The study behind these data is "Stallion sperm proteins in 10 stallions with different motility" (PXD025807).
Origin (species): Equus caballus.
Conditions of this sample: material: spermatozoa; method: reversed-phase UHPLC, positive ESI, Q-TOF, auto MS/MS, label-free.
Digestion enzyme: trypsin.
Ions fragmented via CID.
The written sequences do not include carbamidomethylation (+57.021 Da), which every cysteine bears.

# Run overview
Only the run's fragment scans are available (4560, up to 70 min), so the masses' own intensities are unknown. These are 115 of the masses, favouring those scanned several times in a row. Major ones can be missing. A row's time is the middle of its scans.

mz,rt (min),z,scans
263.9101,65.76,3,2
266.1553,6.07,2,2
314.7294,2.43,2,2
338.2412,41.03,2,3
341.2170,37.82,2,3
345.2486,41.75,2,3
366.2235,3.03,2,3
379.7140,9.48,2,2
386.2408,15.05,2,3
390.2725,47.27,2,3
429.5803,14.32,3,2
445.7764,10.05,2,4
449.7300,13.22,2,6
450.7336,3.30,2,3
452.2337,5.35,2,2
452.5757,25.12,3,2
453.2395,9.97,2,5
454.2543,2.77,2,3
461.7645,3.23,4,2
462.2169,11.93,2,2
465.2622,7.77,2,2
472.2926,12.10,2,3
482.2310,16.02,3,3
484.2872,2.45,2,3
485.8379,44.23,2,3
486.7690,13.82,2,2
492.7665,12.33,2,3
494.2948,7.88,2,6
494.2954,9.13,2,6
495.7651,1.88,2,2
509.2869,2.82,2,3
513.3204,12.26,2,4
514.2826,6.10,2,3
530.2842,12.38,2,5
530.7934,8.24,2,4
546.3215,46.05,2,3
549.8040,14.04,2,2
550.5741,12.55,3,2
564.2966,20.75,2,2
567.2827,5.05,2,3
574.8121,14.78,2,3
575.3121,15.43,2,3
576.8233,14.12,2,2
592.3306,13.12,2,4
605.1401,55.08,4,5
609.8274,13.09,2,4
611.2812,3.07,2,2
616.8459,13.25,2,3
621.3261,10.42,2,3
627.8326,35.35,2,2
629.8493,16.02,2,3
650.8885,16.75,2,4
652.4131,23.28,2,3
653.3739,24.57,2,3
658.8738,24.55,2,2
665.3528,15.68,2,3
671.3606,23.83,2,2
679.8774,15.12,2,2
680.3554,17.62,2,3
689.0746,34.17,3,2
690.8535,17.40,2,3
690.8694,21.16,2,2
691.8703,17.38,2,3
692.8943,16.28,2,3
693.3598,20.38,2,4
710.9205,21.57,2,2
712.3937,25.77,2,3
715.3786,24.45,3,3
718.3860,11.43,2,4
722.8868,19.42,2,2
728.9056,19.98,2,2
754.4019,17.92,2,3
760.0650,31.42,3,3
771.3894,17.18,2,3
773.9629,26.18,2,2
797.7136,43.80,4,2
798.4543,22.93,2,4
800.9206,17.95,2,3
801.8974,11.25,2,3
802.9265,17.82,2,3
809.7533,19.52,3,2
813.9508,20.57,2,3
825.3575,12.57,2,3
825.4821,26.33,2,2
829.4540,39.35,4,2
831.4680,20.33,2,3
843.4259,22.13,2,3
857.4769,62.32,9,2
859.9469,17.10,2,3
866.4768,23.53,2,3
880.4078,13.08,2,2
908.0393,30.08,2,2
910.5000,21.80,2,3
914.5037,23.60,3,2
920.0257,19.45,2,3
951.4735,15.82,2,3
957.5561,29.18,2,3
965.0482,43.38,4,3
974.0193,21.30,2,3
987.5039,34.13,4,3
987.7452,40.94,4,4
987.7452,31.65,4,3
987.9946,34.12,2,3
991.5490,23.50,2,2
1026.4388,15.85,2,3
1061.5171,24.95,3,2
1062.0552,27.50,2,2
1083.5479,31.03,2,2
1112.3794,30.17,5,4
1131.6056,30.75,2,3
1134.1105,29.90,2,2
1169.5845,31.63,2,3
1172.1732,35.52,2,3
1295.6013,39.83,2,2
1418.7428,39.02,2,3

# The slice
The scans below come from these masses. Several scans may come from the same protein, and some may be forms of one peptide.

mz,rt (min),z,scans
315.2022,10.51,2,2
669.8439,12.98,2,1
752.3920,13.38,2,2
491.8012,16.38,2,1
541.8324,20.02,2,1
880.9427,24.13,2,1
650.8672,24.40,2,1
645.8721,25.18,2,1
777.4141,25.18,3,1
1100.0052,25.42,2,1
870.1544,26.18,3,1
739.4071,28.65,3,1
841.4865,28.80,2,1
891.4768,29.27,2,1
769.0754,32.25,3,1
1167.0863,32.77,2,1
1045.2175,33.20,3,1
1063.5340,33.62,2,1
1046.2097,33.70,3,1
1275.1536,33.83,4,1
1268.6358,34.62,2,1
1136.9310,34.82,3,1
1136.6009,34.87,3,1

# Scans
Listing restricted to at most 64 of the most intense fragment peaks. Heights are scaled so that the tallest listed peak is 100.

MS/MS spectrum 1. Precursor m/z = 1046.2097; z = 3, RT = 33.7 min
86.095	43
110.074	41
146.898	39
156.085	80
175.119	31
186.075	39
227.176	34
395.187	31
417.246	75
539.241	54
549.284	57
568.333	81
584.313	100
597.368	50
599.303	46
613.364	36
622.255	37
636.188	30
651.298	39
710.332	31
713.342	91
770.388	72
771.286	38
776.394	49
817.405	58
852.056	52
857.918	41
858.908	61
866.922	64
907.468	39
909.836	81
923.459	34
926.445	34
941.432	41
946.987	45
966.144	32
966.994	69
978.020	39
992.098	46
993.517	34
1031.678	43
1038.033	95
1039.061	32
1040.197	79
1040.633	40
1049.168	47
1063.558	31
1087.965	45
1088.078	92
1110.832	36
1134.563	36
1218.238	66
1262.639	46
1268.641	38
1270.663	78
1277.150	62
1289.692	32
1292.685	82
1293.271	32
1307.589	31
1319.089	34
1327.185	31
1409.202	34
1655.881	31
Candidates:
1. LLQDENLHVLNEDQALSALLHWVYFR: 0.90
From: a variant or close relative of BTB domain-containing protein (LOC111770646, A0A3Q2ID94)
Ions assigned: imm L/I (86.095), imm H (110.074), y(1)+ (175.119), b(2)+ (227.176), y(4)+ (584.313), b(5)+ (599.303), b(6)+ (713.342), y(5)+ (770.388), b(15)-H2O++ (857.918), b(15)++ (866.922), y(6)+ (907.468), b(16)++ (923.459), b(17)++ (966.994), b(18)-H2O++ (993.517), y(17)++ (1038.033), prec-H2O+++ (1040.197), b(22)-NH3++ (1268.641), b(22)++ (1277.150), b(11)+ (1289.692)

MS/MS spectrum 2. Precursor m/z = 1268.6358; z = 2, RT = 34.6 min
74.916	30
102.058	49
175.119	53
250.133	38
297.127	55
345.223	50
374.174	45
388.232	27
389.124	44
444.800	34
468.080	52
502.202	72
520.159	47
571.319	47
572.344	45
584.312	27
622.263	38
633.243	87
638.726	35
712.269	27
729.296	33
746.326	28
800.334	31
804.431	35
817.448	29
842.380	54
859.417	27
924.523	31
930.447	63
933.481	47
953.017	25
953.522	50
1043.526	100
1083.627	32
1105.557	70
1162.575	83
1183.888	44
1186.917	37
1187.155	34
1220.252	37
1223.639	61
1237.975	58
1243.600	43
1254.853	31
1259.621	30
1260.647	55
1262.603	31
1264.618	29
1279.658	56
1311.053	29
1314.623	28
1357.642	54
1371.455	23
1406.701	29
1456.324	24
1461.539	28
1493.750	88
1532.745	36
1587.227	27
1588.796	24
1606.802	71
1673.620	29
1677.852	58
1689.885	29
Candidates:
1. ICNNMLLAISMIGTAETMNLGIR: 0.99
From: 3-hydroxyisobutyrate dehydrogenase (HIBADH, F6XXT9)
Ions assigned: y(1)+ (175.119), y(3)+ (345.223), b(4)+ (502.202), CNNM internal (520.159), y(5)+ (572.344), b(5)+ (633.243), b(6)-NH3+ (729.296), b(6)+ (746.326), y(7)+ (804.431), b(7)-NH3+ (842.380), b(7)+ (859.417), b(8)+ (930.447), y(8)+ (933.481), b(9)+ (1043.526), y(10)+ (1105.557), y(11)+ (1162.575), b(11)-H2O+ (1243.600), prec-H2O++ (1259.621), b(12)-NH3+ (1357.642), y(13)+ (1406.701), y(14)+ (1493.750), b(14)+ (1532.745), y(15)-H2O+ (1588.796), y(15)+ (1606.802), y(16)+ (1677.852)

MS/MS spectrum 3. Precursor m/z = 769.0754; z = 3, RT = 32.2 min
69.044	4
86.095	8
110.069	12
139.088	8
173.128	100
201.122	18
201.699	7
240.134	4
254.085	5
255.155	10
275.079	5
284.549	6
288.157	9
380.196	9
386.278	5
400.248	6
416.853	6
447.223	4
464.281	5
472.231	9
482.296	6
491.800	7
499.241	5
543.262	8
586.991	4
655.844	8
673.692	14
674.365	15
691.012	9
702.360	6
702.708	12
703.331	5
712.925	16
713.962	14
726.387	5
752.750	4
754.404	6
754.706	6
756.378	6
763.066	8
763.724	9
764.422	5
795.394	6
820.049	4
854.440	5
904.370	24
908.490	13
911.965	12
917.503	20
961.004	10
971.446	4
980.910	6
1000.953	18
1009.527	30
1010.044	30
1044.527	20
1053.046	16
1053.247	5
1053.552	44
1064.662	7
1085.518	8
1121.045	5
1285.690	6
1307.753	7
Candidates:
1. SISPVNCLHYLILAEMFGLK: 0.90
From: BTB domain-containing protein (LOC111770646, A0A3Q2ID94)
Ions assigned: imm L/I (86.095), imm H (110.069), a(2)+ (173.128), b(2)+ (201.122), b(3)+ (288.157), y(4)+ (464.281), y(18)+++ (702.360), prec-H2O+++ (763.066), y(7)+ (795.394), y(14)++ (854.440), y(8)+ (908.490), y(16)++ (961.004), y(17)++ (1009.527), y(18)-NH3++ (1044.527), y(18)++ (1053.046)

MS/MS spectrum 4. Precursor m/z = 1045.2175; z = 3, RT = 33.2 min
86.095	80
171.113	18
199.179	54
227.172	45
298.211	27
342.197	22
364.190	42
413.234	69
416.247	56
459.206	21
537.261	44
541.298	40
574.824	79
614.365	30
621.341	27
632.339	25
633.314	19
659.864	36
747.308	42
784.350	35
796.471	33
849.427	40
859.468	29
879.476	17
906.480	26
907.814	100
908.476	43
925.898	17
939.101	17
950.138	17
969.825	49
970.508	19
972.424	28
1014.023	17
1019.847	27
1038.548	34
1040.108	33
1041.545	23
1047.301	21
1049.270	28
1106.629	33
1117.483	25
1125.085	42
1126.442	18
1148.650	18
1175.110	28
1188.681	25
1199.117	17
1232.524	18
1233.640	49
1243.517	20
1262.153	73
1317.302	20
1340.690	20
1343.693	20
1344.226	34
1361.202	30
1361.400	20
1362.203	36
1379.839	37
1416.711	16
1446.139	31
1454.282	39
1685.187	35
Candidates:
1. LLADPTGAFGKETDLLLDDSLVSLFGNRR: 0.90
From: Peroxiredoxin-5 (A0A9L0TGT9)
Ions assigned: imm L/I (86.095), a(2)+ (199.179), b(2)+ (227.172), b(3)+ (298.211), DLL internal (342.197), b(4)+ (413.234), ETDL internal (459.206), y(10)++ (574.824), y(11)++ (632.339), y(15)++ (859.468), y(16)-NH3++ (908.476), y(27)+++ (969.825), y(10)+ (1148.650), y(22)++ (1233.640), y(23)++ (1262.153), y(25)++ (1361.202)

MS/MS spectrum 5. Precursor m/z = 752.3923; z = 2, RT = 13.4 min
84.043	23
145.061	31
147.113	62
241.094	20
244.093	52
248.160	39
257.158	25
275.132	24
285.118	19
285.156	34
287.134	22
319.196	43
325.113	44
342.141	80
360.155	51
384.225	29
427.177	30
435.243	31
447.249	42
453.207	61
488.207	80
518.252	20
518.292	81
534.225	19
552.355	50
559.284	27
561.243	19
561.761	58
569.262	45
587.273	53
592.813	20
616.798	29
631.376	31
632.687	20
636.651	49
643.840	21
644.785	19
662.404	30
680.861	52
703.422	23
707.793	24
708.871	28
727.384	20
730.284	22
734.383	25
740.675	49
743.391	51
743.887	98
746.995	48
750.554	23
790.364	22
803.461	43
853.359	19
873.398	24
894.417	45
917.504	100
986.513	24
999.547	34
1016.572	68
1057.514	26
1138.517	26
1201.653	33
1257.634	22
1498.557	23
Candidates:
1. SGGTGQVNTALAGAATK: 0.99
From: Golgi associated RAB2B interactor family member 3 (GARIN3, A0A9L0SY79)
Ions assigned: imm Q-NH3 (84.043), b(2)+ (145.061), y(1)+ (147.113), y(2)+ (248.160), b(4)-H2O+ (285.118), GQV internal (285.156), TGQ internal (287.134), y(3)+ (319.196), b(5)-H2O+ (342.141), b(5)+ (360.155), y(5)+ (447.249), b(6)+ (488.207), y(6)+ (518.292), a(7)+ (559.284), b(7)-H2O+ (569.262), b(7)+ (587.273), y(13)-NH3++ (592.813), y(7)+ (631.376), y(16)++ (708.871), prec-H2O++ (743.391), prec-NH3++ (743.887), y(9)+ (803.461), b(10)+ (873.398), y(10)+ (917.504), y(11)-NH3+ (999.547), y(11)+ (1016.572), b(12)+ (1057.514), y(13)+ (1201.653)

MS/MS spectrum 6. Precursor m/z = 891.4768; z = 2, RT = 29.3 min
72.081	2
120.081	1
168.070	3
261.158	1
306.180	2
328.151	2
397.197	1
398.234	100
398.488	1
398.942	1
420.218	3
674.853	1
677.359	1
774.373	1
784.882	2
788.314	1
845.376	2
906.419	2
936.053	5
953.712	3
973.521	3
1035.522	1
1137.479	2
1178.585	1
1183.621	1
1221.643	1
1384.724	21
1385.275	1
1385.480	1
Candidates: unassigned

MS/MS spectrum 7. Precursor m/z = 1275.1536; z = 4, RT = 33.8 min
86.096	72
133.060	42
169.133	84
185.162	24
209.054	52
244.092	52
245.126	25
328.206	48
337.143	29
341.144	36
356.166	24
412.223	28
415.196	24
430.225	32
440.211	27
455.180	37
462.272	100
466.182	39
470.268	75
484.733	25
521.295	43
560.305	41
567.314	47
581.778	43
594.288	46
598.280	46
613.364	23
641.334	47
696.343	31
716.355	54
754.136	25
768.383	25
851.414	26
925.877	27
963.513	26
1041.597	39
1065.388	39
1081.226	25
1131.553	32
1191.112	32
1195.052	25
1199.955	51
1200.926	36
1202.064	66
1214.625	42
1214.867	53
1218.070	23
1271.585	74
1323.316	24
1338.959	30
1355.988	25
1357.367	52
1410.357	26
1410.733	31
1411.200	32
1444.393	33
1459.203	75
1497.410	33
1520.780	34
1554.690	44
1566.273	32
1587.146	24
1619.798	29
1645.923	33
Candidates: no reliable match

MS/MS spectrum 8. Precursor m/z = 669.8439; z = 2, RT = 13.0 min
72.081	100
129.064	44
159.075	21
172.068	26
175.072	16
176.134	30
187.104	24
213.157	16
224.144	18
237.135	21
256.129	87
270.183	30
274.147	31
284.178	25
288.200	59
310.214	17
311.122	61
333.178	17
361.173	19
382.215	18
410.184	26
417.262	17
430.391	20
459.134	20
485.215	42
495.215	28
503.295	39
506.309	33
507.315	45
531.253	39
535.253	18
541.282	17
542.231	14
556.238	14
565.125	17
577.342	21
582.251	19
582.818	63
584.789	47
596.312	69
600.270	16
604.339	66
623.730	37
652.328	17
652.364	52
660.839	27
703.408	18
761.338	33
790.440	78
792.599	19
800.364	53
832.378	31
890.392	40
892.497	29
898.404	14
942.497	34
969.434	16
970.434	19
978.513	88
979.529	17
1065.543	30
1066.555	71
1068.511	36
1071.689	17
Candidates:
1. SSVSSTSVTSQIR: 0.99
From: Sperm acrosome developmental regulator (TSC22D4, A0A3Q2GUM4)
Ions assigned: imm V (72.081), b(2)+ (175.072), b(3)-H2O+ (256.129), y(2)+ (288.200), a(4)+ (333.178), b(4)+ (361.173), y(4)+ (503.295), y(11)++ (582.818), y(5)+ (604.339), prec-H2O++ (660.839), y(6)+ (703.408), y(7)+ (790.440), y(9)+ (978.513), y(10)+ (1065.543)

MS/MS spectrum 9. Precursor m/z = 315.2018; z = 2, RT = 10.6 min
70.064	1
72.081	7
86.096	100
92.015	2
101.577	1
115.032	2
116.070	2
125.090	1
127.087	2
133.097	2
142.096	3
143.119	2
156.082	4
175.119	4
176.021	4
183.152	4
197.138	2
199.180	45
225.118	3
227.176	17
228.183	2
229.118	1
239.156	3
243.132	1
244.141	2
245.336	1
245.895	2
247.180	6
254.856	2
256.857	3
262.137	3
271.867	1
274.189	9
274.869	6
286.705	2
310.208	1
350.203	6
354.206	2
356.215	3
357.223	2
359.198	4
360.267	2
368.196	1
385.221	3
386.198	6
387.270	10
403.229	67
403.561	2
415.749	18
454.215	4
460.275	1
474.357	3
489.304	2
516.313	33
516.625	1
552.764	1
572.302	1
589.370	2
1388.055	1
Candidates:
1. ILAAGGK: 0.45
2. something unlisted: 0.55
From: TBC1 domain family member 31 (TBC1D31, F6RDC5), if the peptide is right
Ions assigned: imm L/I (86.096), a(2)+ (199.180), b(2)+ (227.176), y(5)-NH3+ (386.198), y(5)+ (403.229), y(6)+ (516.313)

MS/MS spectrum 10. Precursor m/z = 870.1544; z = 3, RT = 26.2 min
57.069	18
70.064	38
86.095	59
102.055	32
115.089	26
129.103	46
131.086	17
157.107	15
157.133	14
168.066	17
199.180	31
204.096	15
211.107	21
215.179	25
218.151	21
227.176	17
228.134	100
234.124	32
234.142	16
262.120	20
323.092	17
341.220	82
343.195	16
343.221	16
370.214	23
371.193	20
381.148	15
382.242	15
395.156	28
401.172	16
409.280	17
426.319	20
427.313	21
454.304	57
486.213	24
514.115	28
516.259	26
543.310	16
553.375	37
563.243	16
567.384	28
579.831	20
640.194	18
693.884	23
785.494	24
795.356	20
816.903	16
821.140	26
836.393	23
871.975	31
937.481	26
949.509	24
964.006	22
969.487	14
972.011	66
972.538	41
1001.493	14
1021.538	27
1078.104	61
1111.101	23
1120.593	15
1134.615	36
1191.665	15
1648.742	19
Candidates:
1. LNIIIVAEGAIDTQNKPITSEQIK: 0.90
From: ATP-dependent 6-phosphofructokinase (PFKP, A0A5F5PZA2)
Ions assigned: imm P (70.064), imm L/I (86.095), imm E (102.055), y(1)-H2O+ (129.103), b(2)-NH3+ (211.107), b(2)+ (228.134), b(3)+ (341.220), EQI internal (371.193), b(4)+ (454.304), b(5)+ (567.384), y(12)++ (693.884), y(16)++ (871.975), y(18)++ (972.011), y(19)++ (1021.538), y(20)++ (1078.104), b(21)++ (1111.101), y(21)++ (1134.615)

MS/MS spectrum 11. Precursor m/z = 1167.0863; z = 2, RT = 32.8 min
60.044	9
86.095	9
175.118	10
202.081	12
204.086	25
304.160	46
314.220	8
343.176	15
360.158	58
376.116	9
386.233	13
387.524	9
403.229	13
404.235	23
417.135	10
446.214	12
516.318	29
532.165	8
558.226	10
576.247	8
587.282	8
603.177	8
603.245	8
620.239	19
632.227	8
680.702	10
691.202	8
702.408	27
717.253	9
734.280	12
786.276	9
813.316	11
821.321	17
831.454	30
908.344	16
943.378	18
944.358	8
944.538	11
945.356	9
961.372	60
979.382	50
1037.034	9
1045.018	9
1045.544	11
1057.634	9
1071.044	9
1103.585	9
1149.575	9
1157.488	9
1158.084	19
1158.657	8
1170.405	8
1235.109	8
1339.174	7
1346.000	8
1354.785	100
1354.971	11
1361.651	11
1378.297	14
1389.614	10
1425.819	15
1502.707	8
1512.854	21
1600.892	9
Candidates:
1. LMDMENSSAPVTLIESVLVER: 0.99
From: BTB domain-containing protein (LOC111770646, A0A3Q2ID94)
Ions assigned: imm S (60.044), imm L/I (86.095), y(1)+ (175.118), NS internal (202.081), y(2)+ (304.160), b(3)+ (360.158), DME internal (376.116), y(3)+ (403.229), y(4)+ (516.318), b(5)+ (620.239), y(6)+ (702.408), b(6)-NH3+ (717.253), b(6)+ (734.280), b(7)+ (821.321), y(7)+ (831.454), b(8)+ (908.344), y(8)+ (944.538), b(9)-H2O+ (961.372), b(9)+ (979.382), y(19)++ (1045.018), y(9)+ (1057.634), b(11)-H2O+ (1157.488), prec-H2O++ (1158.084), y(10)+ (1158.657), y(12)+ (1354.785), b(13)+ (1389.614), y(13)+ (1425.819), b(14)+ (1502.707), y(14)+ (1512.854)

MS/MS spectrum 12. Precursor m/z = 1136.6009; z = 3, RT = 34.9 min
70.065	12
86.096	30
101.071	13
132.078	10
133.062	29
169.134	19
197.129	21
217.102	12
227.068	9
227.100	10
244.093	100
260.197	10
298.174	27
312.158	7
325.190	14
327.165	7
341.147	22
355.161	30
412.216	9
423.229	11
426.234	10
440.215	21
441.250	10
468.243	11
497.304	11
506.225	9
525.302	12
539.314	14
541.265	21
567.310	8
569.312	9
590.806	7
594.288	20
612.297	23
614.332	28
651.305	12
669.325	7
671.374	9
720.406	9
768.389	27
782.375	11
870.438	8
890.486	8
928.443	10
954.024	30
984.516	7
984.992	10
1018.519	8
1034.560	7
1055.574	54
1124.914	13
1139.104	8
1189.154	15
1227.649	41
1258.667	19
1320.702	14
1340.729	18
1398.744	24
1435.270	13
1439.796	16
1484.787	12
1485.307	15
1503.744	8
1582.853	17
Candidates:
1. DQPVTAGVTYVEQIPEQIVIPFTDHIAWLK: 0.90
From: Calcium-binding tyrosine phosphorylation-regulated protein (CABYR, A0A3Q2H8I8)
Ions assigned: imm P (70.065), imm L/I (86.096), imm Q (101.071), PV-CO internal (169.134), PV internal (197.129), b(2)-NH3+ (227.068), PE internal (227.100), b(2)+ (244.093), y(2)+ (260.197), PVT internal (298.174), b(3)+ (341.147), PEQ internal (355.161), a(4)+ (412.216), QPVT internal (426.234), b(4)+ (440.215), EQIP internal (468.243), PVTAGV internal (525.302), b(5)+ (541.265), PEQIV internal (567.310), b(6)-H2O+ (594.288), b(6)+ (612.297), y(10)++ (614.332), b(7)-H2O+ (651.305), b(7)+ (669.325), y(12)++ (720.406), b(8)+ (768.389), y(16)++ (954.024), y(28)+++ (1055.574), y(19)++ (1139.104), y(10)+ (1227.649), y(22)++ (1320.702), y(11)+ (1340.729), y(24)++ (1398.744), y(12)+ (1439.796), y(26)++ (1484.787), y(28)++ (1582.853)

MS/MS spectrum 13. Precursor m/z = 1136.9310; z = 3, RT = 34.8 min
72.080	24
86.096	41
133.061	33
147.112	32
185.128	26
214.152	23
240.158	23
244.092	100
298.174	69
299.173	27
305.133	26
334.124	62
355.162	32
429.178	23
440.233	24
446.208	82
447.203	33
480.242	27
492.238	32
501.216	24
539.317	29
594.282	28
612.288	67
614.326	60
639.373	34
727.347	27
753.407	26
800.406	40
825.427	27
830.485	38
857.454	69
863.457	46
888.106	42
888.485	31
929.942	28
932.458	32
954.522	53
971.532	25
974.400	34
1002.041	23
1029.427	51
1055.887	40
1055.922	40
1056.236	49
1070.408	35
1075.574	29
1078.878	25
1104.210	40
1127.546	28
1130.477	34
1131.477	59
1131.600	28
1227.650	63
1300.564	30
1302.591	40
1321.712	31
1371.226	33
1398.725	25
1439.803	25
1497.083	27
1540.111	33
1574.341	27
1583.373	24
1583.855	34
Candidates:
1. DQPVTAGVTYVEQIPEQ[+0.9840]IVIPFTDHIAWLK: 0.40
2. DQPVTAGVTYVEQIPEQIVIPFTDHIAWLK isolated at M+1: 0.15
3. something unlisted: 0.45
From: Calcium-binding tyrosine phosphorylation-regulated protein (CABYR, A0A3Q2H8I8), if the peptide is right
Ions assigned under the best match: imm V (72.080), imm L/I (86.096), y(1)+ (147.112), b(2)+ (244.092), PVT internal (298.174), b(6)-H2O+ (594.282), b(6)+ (612.288), y(10)++ (614.326), y(16)++ (954.522), y(17)-H2O++ (1002.041), y(10)+ (1227.650), y(12)+ (1439.803), y(28)-H2O++ (1574.341)

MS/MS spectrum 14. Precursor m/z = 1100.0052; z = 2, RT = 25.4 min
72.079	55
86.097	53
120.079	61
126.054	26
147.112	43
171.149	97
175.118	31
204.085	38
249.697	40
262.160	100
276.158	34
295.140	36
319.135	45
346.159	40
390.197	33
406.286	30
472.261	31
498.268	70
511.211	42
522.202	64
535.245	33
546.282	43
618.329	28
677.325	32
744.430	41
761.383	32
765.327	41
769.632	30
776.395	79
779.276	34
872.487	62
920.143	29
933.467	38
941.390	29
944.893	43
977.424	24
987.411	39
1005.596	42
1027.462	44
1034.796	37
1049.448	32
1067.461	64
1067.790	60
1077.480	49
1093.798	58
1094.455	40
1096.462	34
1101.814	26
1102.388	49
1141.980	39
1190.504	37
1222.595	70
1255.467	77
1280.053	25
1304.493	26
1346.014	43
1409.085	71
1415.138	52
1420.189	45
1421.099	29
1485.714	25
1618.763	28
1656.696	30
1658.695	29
Candidates:
1. VVICAPSPDAPMFVMGVNEK + a potassium ion in place of a proton (+37.956 Da) (site open): 0.40
2. something unlisted: 0.60
From: Glyceraldehyde-3-phosphate dehydrogenase (GAPDHS, A0A3Q2LU41), if the peptide is right
Ions assigned: imm V (72.079), imm L/I (86.097), imm F (120.079), y(1)+ (147.112), a(2)+ (171.149), y(2)+ (276.158), y(3)+ (390.197), b(4)+ (472.261), y(5)+ (546.282), y(6)+ (677.325), y(7)+ (776.395), b(9)+ (977.424), y(11)+ (1222.595), y(15)+ (1656.696)

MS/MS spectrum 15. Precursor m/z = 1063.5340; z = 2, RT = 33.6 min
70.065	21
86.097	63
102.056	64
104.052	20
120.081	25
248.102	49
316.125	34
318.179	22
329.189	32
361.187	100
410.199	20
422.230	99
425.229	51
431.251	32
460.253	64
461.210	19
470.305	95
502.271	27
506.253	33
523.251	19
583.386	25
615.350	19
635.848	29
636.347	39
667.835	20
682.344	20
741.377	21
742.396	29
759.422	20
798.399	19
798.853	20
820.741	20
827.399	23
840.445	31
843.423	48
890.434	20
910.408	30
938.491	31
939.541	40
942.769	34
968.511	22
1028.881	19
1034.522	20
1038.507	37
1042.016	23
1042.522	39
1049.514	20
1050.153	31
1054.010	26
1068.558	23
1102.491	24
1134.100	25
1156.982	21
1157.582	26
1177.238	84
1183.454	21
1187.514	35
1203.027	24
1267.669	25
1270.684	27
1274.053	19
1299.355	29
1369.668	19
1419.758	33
Candidates:
1. [+43.0058]-FGIVEGLMTTVHSYTATQK: 0.40
2. something unlisted: 0.60
From: Glyceraldehyde-3-phosphate dehydrogenase (GAPDHS, A0A3Q2LU41), if the peptide is right
Ions assigned: imm L/I (86.097), imm E (102.056), imm M (104.052), imm F (120.081), b(2)+ (248.102), b(3)+ (361.187), b(4)+ (460.253), y(7)+ (798.399), b(8)+ (890.434), y(9)+ (1034.522)

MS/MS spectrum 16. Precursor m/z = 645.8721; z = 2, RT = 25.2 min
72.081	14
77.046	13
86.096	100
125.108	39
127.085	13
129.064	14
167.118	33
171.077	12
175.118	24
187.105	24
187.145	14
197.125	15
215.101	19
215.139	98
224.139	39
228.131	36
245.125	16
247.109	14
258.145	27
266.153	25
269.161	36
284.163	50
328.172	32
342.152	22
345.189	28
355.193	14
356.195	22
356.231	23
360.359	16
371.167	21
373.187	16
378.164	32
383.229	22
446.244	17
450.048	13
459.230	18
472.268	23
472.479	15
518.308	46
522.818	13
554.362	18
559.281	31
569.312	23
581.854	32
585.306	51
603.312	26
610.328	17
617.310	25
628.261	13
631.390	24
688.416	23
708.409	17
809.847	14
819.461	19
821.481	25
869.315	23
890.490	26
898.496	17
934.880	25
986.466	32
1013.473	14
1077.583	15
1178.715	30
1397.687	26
Candidates:
1. LTSVAMGIPFVR: 0.90
From: Trifunctional enzyme subunit alpha, mitochondrial (HADHA, F6TVY8)
Ions assigned: imm V (72.081), imm L/I (86.096), y(1)+ (175.118), a(2)+ (187.145), b(2)-H2O+ (197.125), b(2)+ (215.139), SVA internal (258.145), b(3)-H2O+ (284.163), AMGI internal (373.187), b(4)-H2O+ (383.229), b(5)+ (472.268), y(4)+ (518.308), b(6)-H2O+ (585.306), b(6)+ (603.312), y(5)+ (631.390), y(6)+ (688.416), y(7)+ (819.461), y(8)+ (890.490)

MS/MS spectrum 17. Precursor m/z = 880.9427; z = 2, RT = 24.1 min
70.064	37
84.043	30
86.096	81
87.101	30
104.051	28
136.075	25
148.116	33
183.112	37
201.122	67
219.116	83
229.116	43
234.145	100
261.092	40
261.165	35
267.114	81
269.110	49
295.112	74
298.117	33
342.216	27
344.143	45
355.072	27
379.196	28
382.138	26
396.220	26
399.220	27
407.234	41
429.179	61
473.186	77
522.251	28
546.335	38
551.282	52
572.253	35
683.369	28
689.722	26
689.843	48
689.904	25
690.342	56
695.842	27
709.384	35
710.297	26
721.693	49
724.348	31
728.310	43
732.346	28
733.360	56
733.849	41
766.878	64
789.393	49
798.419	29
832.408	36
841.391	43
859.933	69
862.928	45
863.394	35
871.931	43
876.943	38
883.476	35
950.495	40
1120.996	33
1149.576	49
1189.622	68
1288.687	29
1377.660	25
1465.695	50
Candidates:
1. DIDEVSSLLHTSVMSK: 0.90
From: T-complex protein 1 subunit theta (CCT8, A0A9L0T8Z9)
Ions assigned: imm E-H2O (84.043), imm L/I (86.096), imm M (104.051), a(2)+ (201.122), b(2)+ (229.116), y(2)+ (234.145), b(3)+ (344.143), b(4)+ (473.186), y(5)+ (551.282), b(5)+ (572.253), b(13)-H2O++ (689.843), b(13)-H2O++ iso1 (690.342), b(7)-H2O+ (728.310), y(14)++ (766.878), y(7)+ (789.393), b(8)-H2O+ (841.391), prec-H2O++ (871.931), y(11)+ (1189.622), y(12)+ (1288.687)

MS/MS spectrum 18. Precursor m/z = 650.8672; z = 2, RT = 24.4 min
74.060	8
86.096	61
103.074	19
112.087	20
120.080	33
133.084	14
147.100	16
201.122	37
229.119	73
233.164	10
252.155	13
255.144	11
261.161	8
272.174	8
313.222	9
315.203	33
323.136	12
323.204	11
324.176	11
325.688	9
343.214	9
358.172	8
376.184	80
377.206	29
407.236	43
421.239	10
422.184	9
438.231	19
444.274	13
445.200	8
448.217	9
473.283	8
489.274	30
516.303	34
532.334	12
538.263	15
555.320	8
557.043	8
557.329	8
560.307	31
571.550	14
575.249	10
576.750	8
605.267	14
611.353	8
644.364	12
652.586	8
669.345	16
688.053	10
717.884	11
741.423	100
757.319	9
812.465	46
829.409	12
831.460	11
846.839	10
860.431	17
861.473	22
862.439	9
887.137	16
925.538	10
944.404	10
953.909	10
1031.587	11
Candidates:
1. DLFLAPSTLAPR: 0.99
From: Uncharacterized protein (LOC100629521, A0A3Q2KZ83)
Ions assigned: imm T (74.060), imm L/I (86.096), imm R-NH3 (112.087), imm F (120.080), a(2)+ (201.122), b(2)+ (229.119), LF-CO internal (233.164), y(2)-NH3+ (255.144), LF internal (261.161), y(2)+ (272.174), y(3)+ (343.214), b(3)-H2O+ (358.172), b(3)+ (376.184), b(4)+ (489.274), b(5)+ (560.307), y(6)+ (644.364), y(7)+ (741.423), y(8)+ (812.465), y(9)+ (925.538)

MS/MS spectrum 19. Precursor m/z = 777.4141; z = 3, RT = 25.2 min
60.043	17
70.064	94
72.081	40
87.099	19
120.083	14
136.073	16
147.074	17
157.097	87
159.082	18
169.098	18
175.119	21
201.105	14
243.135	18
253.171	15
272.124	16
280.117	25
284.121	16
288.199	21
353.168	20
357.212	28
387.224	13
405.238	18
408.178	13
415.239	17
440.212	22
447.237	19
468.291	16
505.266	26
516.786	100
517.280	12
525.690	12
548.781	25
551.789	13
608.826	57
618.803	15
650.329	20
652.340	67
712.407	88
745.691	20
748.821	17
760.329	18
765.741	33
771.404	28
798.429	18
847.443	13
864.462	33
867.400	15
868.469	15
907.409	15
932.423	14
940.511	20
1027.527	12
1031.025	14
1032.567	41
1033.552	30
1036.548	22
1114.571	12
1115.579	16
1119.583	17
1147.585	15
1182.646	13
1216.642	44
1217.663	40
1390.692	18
Candidates:
1. LRPTPFPMSSPSPALDFWKR: 0.90
From: Chromosome 5 C1orf56 homolog (A0A9L0SLJ4)
Ions assigned: imm P (70.064), imm F (120.083), PA internal (169.098), y(1)+ (175.119), SSP internal (272.124), b(7)++ (405.238), b(4)+ (468.291), b(9)-H2O++ (505.266), y(8)++ (516.786), b(10)-H2O++ (548.781), y(9)-NH3++ (551.789), y(10)++ (608.826), y(11)++ (652.340), b(6)+ (712.407), prec-H2O+++ (771.404), y(6)-NH3+ (847.443), y(6)+ (864.462), b(8)+ (940.511), b(9)+ (1027.527), y(18)++ (1031.025), y(8)+ (1032.567), b(10)+ (1114.571), b(10)+ iso1 (1115.579), y(9)+ (1119.583), y(10)+ (1216.642), y(12)+ (1390.692)

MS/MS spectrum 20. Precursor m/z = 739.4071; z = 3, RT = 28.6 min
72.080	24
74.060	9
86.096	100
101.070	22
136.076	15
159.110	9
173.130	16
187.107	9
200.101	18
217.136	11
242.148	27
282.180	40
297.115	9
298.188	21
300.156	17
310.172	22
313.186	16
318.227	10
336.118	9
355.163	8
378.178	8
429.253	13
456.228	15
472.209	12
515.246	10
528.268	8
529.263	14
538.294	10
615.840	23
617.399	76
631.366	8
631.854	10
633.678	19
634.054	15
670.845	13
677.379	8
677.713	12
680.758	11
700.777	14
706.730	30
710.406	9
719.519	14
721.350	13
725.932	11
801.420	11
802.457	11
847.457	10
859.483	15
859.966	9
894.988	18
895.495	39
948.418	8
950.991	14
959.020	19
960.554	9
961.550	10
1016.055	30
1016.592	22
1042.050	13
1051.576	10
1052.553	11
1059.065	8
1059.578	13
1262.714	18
Candidates:
1. VSLQADIEVTSILHISSIYK: 0.99
From: Calcium-binding tyrosine phosphorylation-regulated protein (CABYR, A0A3Q2H8I8)
Ions assigned: imm V (72.080), y(1)++ (74.060), imm L/I (86.096), imm Q (101.070), imm Y (136.076), a(2)+ (159.110), b(2)+ (187.107), b(3)-H2O+ (282.180), ADI internal (300.156), y(2)+ (310.172), LQA internal (313.186), y(11)++ (631.366), y(18)+++ (677.379), y(18)+++ iso1 (677.713), y(6)+ (710.406), y(7)+ (847.457), y(15)++ (859.483), y(16)++ (894.988), y(17)++ (959.020), y(8)+ (960.554), y(8)+ iso1 (961.550), y(19)++ (1059.065)

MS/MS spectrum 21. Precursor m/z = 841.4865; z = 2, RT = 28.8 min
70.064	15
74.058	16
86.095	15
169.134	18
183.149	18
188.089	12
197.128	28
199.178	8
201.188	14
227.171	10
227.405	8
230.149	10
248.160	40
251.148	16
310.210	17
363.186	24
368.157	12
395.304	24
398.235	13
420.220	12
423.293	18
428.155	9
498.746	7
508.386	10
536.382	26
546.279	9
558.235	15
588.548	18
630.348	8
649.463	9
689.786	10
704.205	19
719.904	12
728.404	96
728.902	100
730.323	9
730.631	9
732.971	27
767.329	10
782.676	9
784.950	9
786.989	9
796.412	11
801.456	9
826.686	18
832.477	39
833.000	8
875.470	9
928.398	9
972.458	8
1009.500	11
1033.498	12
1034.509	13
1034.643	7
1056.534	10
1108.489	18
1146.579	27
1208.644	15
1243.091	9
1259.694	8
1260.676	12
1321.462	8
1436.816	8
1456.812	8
Candidates:
1. LLPVLIHTFWVDTK: 0.99
From: Metaxin-1 (MTX1, F7DLU0)
Ions assigned: imm P (70.064), imm L/I (86.095), a(2)+ (199.178), b(2)+ (227.171), y(2)-H2O+ (230.149), y(2)+ (248.160), LPV internal (310.210), y(3)+ (363.186), b(4)+ (423.293), a(5)+ (508.386), b(5)+ (536.382), y(10)++ (630.348), b(6)+ (649.463), y(12)-NH3++ (719.904), y(12)++ (728.404), y(12)++ iso1 (728.902), y(13)++ (784.950), prec-H2O++ (832.477), y(8)+ (1033.498), y(8)+ iso1 (1034.509), b(9)+ (1034.643), y(9)+ (1146.579), y(10)+ (1259.694)

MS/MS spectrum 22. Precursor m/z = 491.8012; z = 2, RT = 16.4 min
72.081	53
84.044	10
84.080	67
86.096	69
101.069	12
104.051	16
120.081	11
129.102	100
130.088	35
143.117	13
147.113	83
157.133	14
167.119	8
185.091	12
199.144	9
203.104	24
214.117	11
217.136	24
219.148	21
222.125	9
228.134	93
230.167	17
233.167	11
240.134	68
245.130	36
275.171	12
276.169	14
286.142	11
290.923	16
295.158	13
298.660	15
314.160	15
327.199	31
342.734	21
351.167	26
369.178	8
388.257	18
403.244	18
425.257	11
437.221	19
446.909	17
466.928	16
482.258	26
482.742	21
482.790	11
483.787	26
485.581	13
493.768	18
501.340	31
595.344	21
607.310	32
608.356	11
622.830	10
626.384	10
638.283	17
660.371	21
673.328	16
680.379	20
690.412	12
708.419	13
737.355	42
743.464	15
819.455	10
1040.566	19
Candidates:
1. [-17.0265]-QKELLLQK: 0.99
From: Outer dense fiber protein 2 (ODF2, A0A3Q2H439)
Ions assigned: a(1)+ (84.044), imm K-NH3 (84.080), imm L/I (86.096), y(1)-H2O+ (129.102), y(1)-NH3+ (130.088), y(1)+ (147.113), b(2)-H2O+ (222.125), b(2)+ (240.134), y(2)+ (275.171), b(3)-H2O+ (351.167), b(3)+ (369.178), y(3)+ (388.257), b(4)+ (482.258), prec-H2O++ (482.790), y(4)+ (501.340), b(5)+ (595.344), b(6)-H2O+ (690.412), y(6)+ (743.464), b(7)-NH3+ (819.455)

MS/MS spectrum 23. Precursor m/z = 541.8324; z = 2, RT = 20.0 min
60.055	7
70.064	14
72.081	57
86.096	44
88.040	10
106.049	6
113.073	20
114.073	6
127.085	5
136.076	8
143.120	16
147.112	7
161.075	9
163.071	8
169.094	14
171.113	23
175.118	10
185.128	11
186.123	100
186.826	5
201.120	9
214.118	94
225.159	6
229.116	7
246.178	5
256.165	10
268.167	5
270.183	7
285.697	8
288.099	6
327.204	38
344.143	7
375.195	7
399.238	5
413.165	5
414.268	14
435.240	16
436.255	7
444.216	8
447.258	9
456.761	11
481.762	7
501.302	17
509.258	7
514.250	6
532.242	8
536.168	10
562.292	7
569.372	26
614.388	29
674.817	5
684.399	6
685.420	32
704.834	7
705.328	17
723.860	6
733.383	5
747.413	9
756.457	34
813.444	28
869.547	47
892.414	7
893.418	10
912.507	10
Candidates:
1. NVLAAISPAVK: 0.99
From: a variant or close relative of BTB domain-containing protein (LOC111770646, A0A3Q2ID94)
Ions assigned: imm P (70.064), imm V (72.081), imm L/I (86.096), y(1)+ (147.112), AV internal (171.113), LA internal (185.128), a(2)+ (186.123), b(2)+ (214.118), y(2)+ (246.178), LAA internal (256.165), PAV internal (268.167), b(3)+ (327.204), y(4)+ (414.268), y(5)+ (501.302), y(6)+ (614.388), y(7)+ (685.420), y(8)+ (756.457), y(9)+ (869.547)

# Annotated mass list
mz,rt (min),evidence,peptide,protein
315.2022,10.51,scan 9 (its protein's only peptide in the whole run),ILAAGGK (only a guess),"TBC1D31, if the peptide is right (rests on one peptide)"
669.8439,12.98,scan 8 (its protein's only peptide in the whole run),SSVSSTSVTSQIR,TSC22D4 (rests on one peptide)
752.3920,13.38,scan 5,SGGTGQVNTALAGAATK,GARIN3
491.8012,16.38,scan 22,[-17.0265]-QKELLLQK,ODF2
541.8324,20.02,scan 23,NVLAAISPAVK,a variant or close relative of BTB domain-containing protein (A0A3Q2ID94)
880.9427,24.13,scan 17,DIDEVSSLLHTSVMSK,CCT8
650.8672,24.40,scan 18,DLFLAPSTLAPR,Uncharacterized protein (A0A3Q2KZ83)
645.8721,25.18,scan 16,LTSVAMGIPFVR,HADHA
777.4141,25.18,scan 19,LRPTPFPMSSPSPALDFWKR,Chromosome 5 C1orf56 homolog (A0A9L0SLJ4)
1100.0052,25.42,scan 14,VVICAPSPDAPMFVMGVNEK with a potassium ion in place of a proton (+37.956 Da) (unlocalised) (only a guess),"GAPDHS, if the peptide is right"
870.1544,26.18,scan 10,LNIIIVAEGAIDTQNKPITSEQIK,PFKP
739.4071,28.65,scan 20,VSLQADIEVTSILHISSIYK,CABYR
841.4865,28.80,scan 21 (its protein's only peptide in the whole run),LLPVLIHTFWVDTK,MTX1 (rests on one peptide)
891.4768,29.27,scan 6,unlabelled,-
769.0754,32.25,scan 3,SISPVNCLHYLILAEMFGLK,BTB domain-containing protein (A0A3Q2ID94)
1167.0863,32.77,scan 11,LMDMENSSAPVTLIESVLVER,BTB domain-containing protein (A0A3Q2ID94)
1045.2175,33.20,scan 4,LLADPTGAFGKETDLLLDDSLVSLFGNRR,Peroxiredoxin-5 (A0A9L0TGT9)
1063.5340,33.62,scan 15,[+43.0058]-FGIVEGLMTTVHSYTATQK (only a guess),"GAPDHS, if the peptide is right"
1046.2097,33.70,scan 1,LLQDENLHVLNEDQALSALLHWVYFR,a variant or close relative of BTB domain-containing protein (A0A3Q2ID94)
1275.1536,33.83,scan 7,unlabelled,-
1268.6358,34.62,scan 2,ICNNMLLAISMIGTAETMNLGIR,HIBADH
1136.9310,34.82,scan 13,DQPVTAGVTYVEQIPEQ[+0.9840]IVIPFTDHIAWLK (only a guess),"CABYR, if the peptide is right"
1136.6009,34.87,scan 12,DQPVTAGVTYVEQIPEQIVIPFTDHIAWLK,CABYR

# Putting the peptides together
- Scans 1, 3, 11 and 23: 4 peptides of BTB domain-containing protein (LOC111770646, A0A3Q2ID94) or of its close relatives.
- Scans 12 and 20: 2 peptides of Calcium-binding tyrosine phosphorylation-regulated protein (CABYR, A0A3Q2H8I8). These scans cover residues 279-328 of its 482 residues. Scan 13 may belong here too.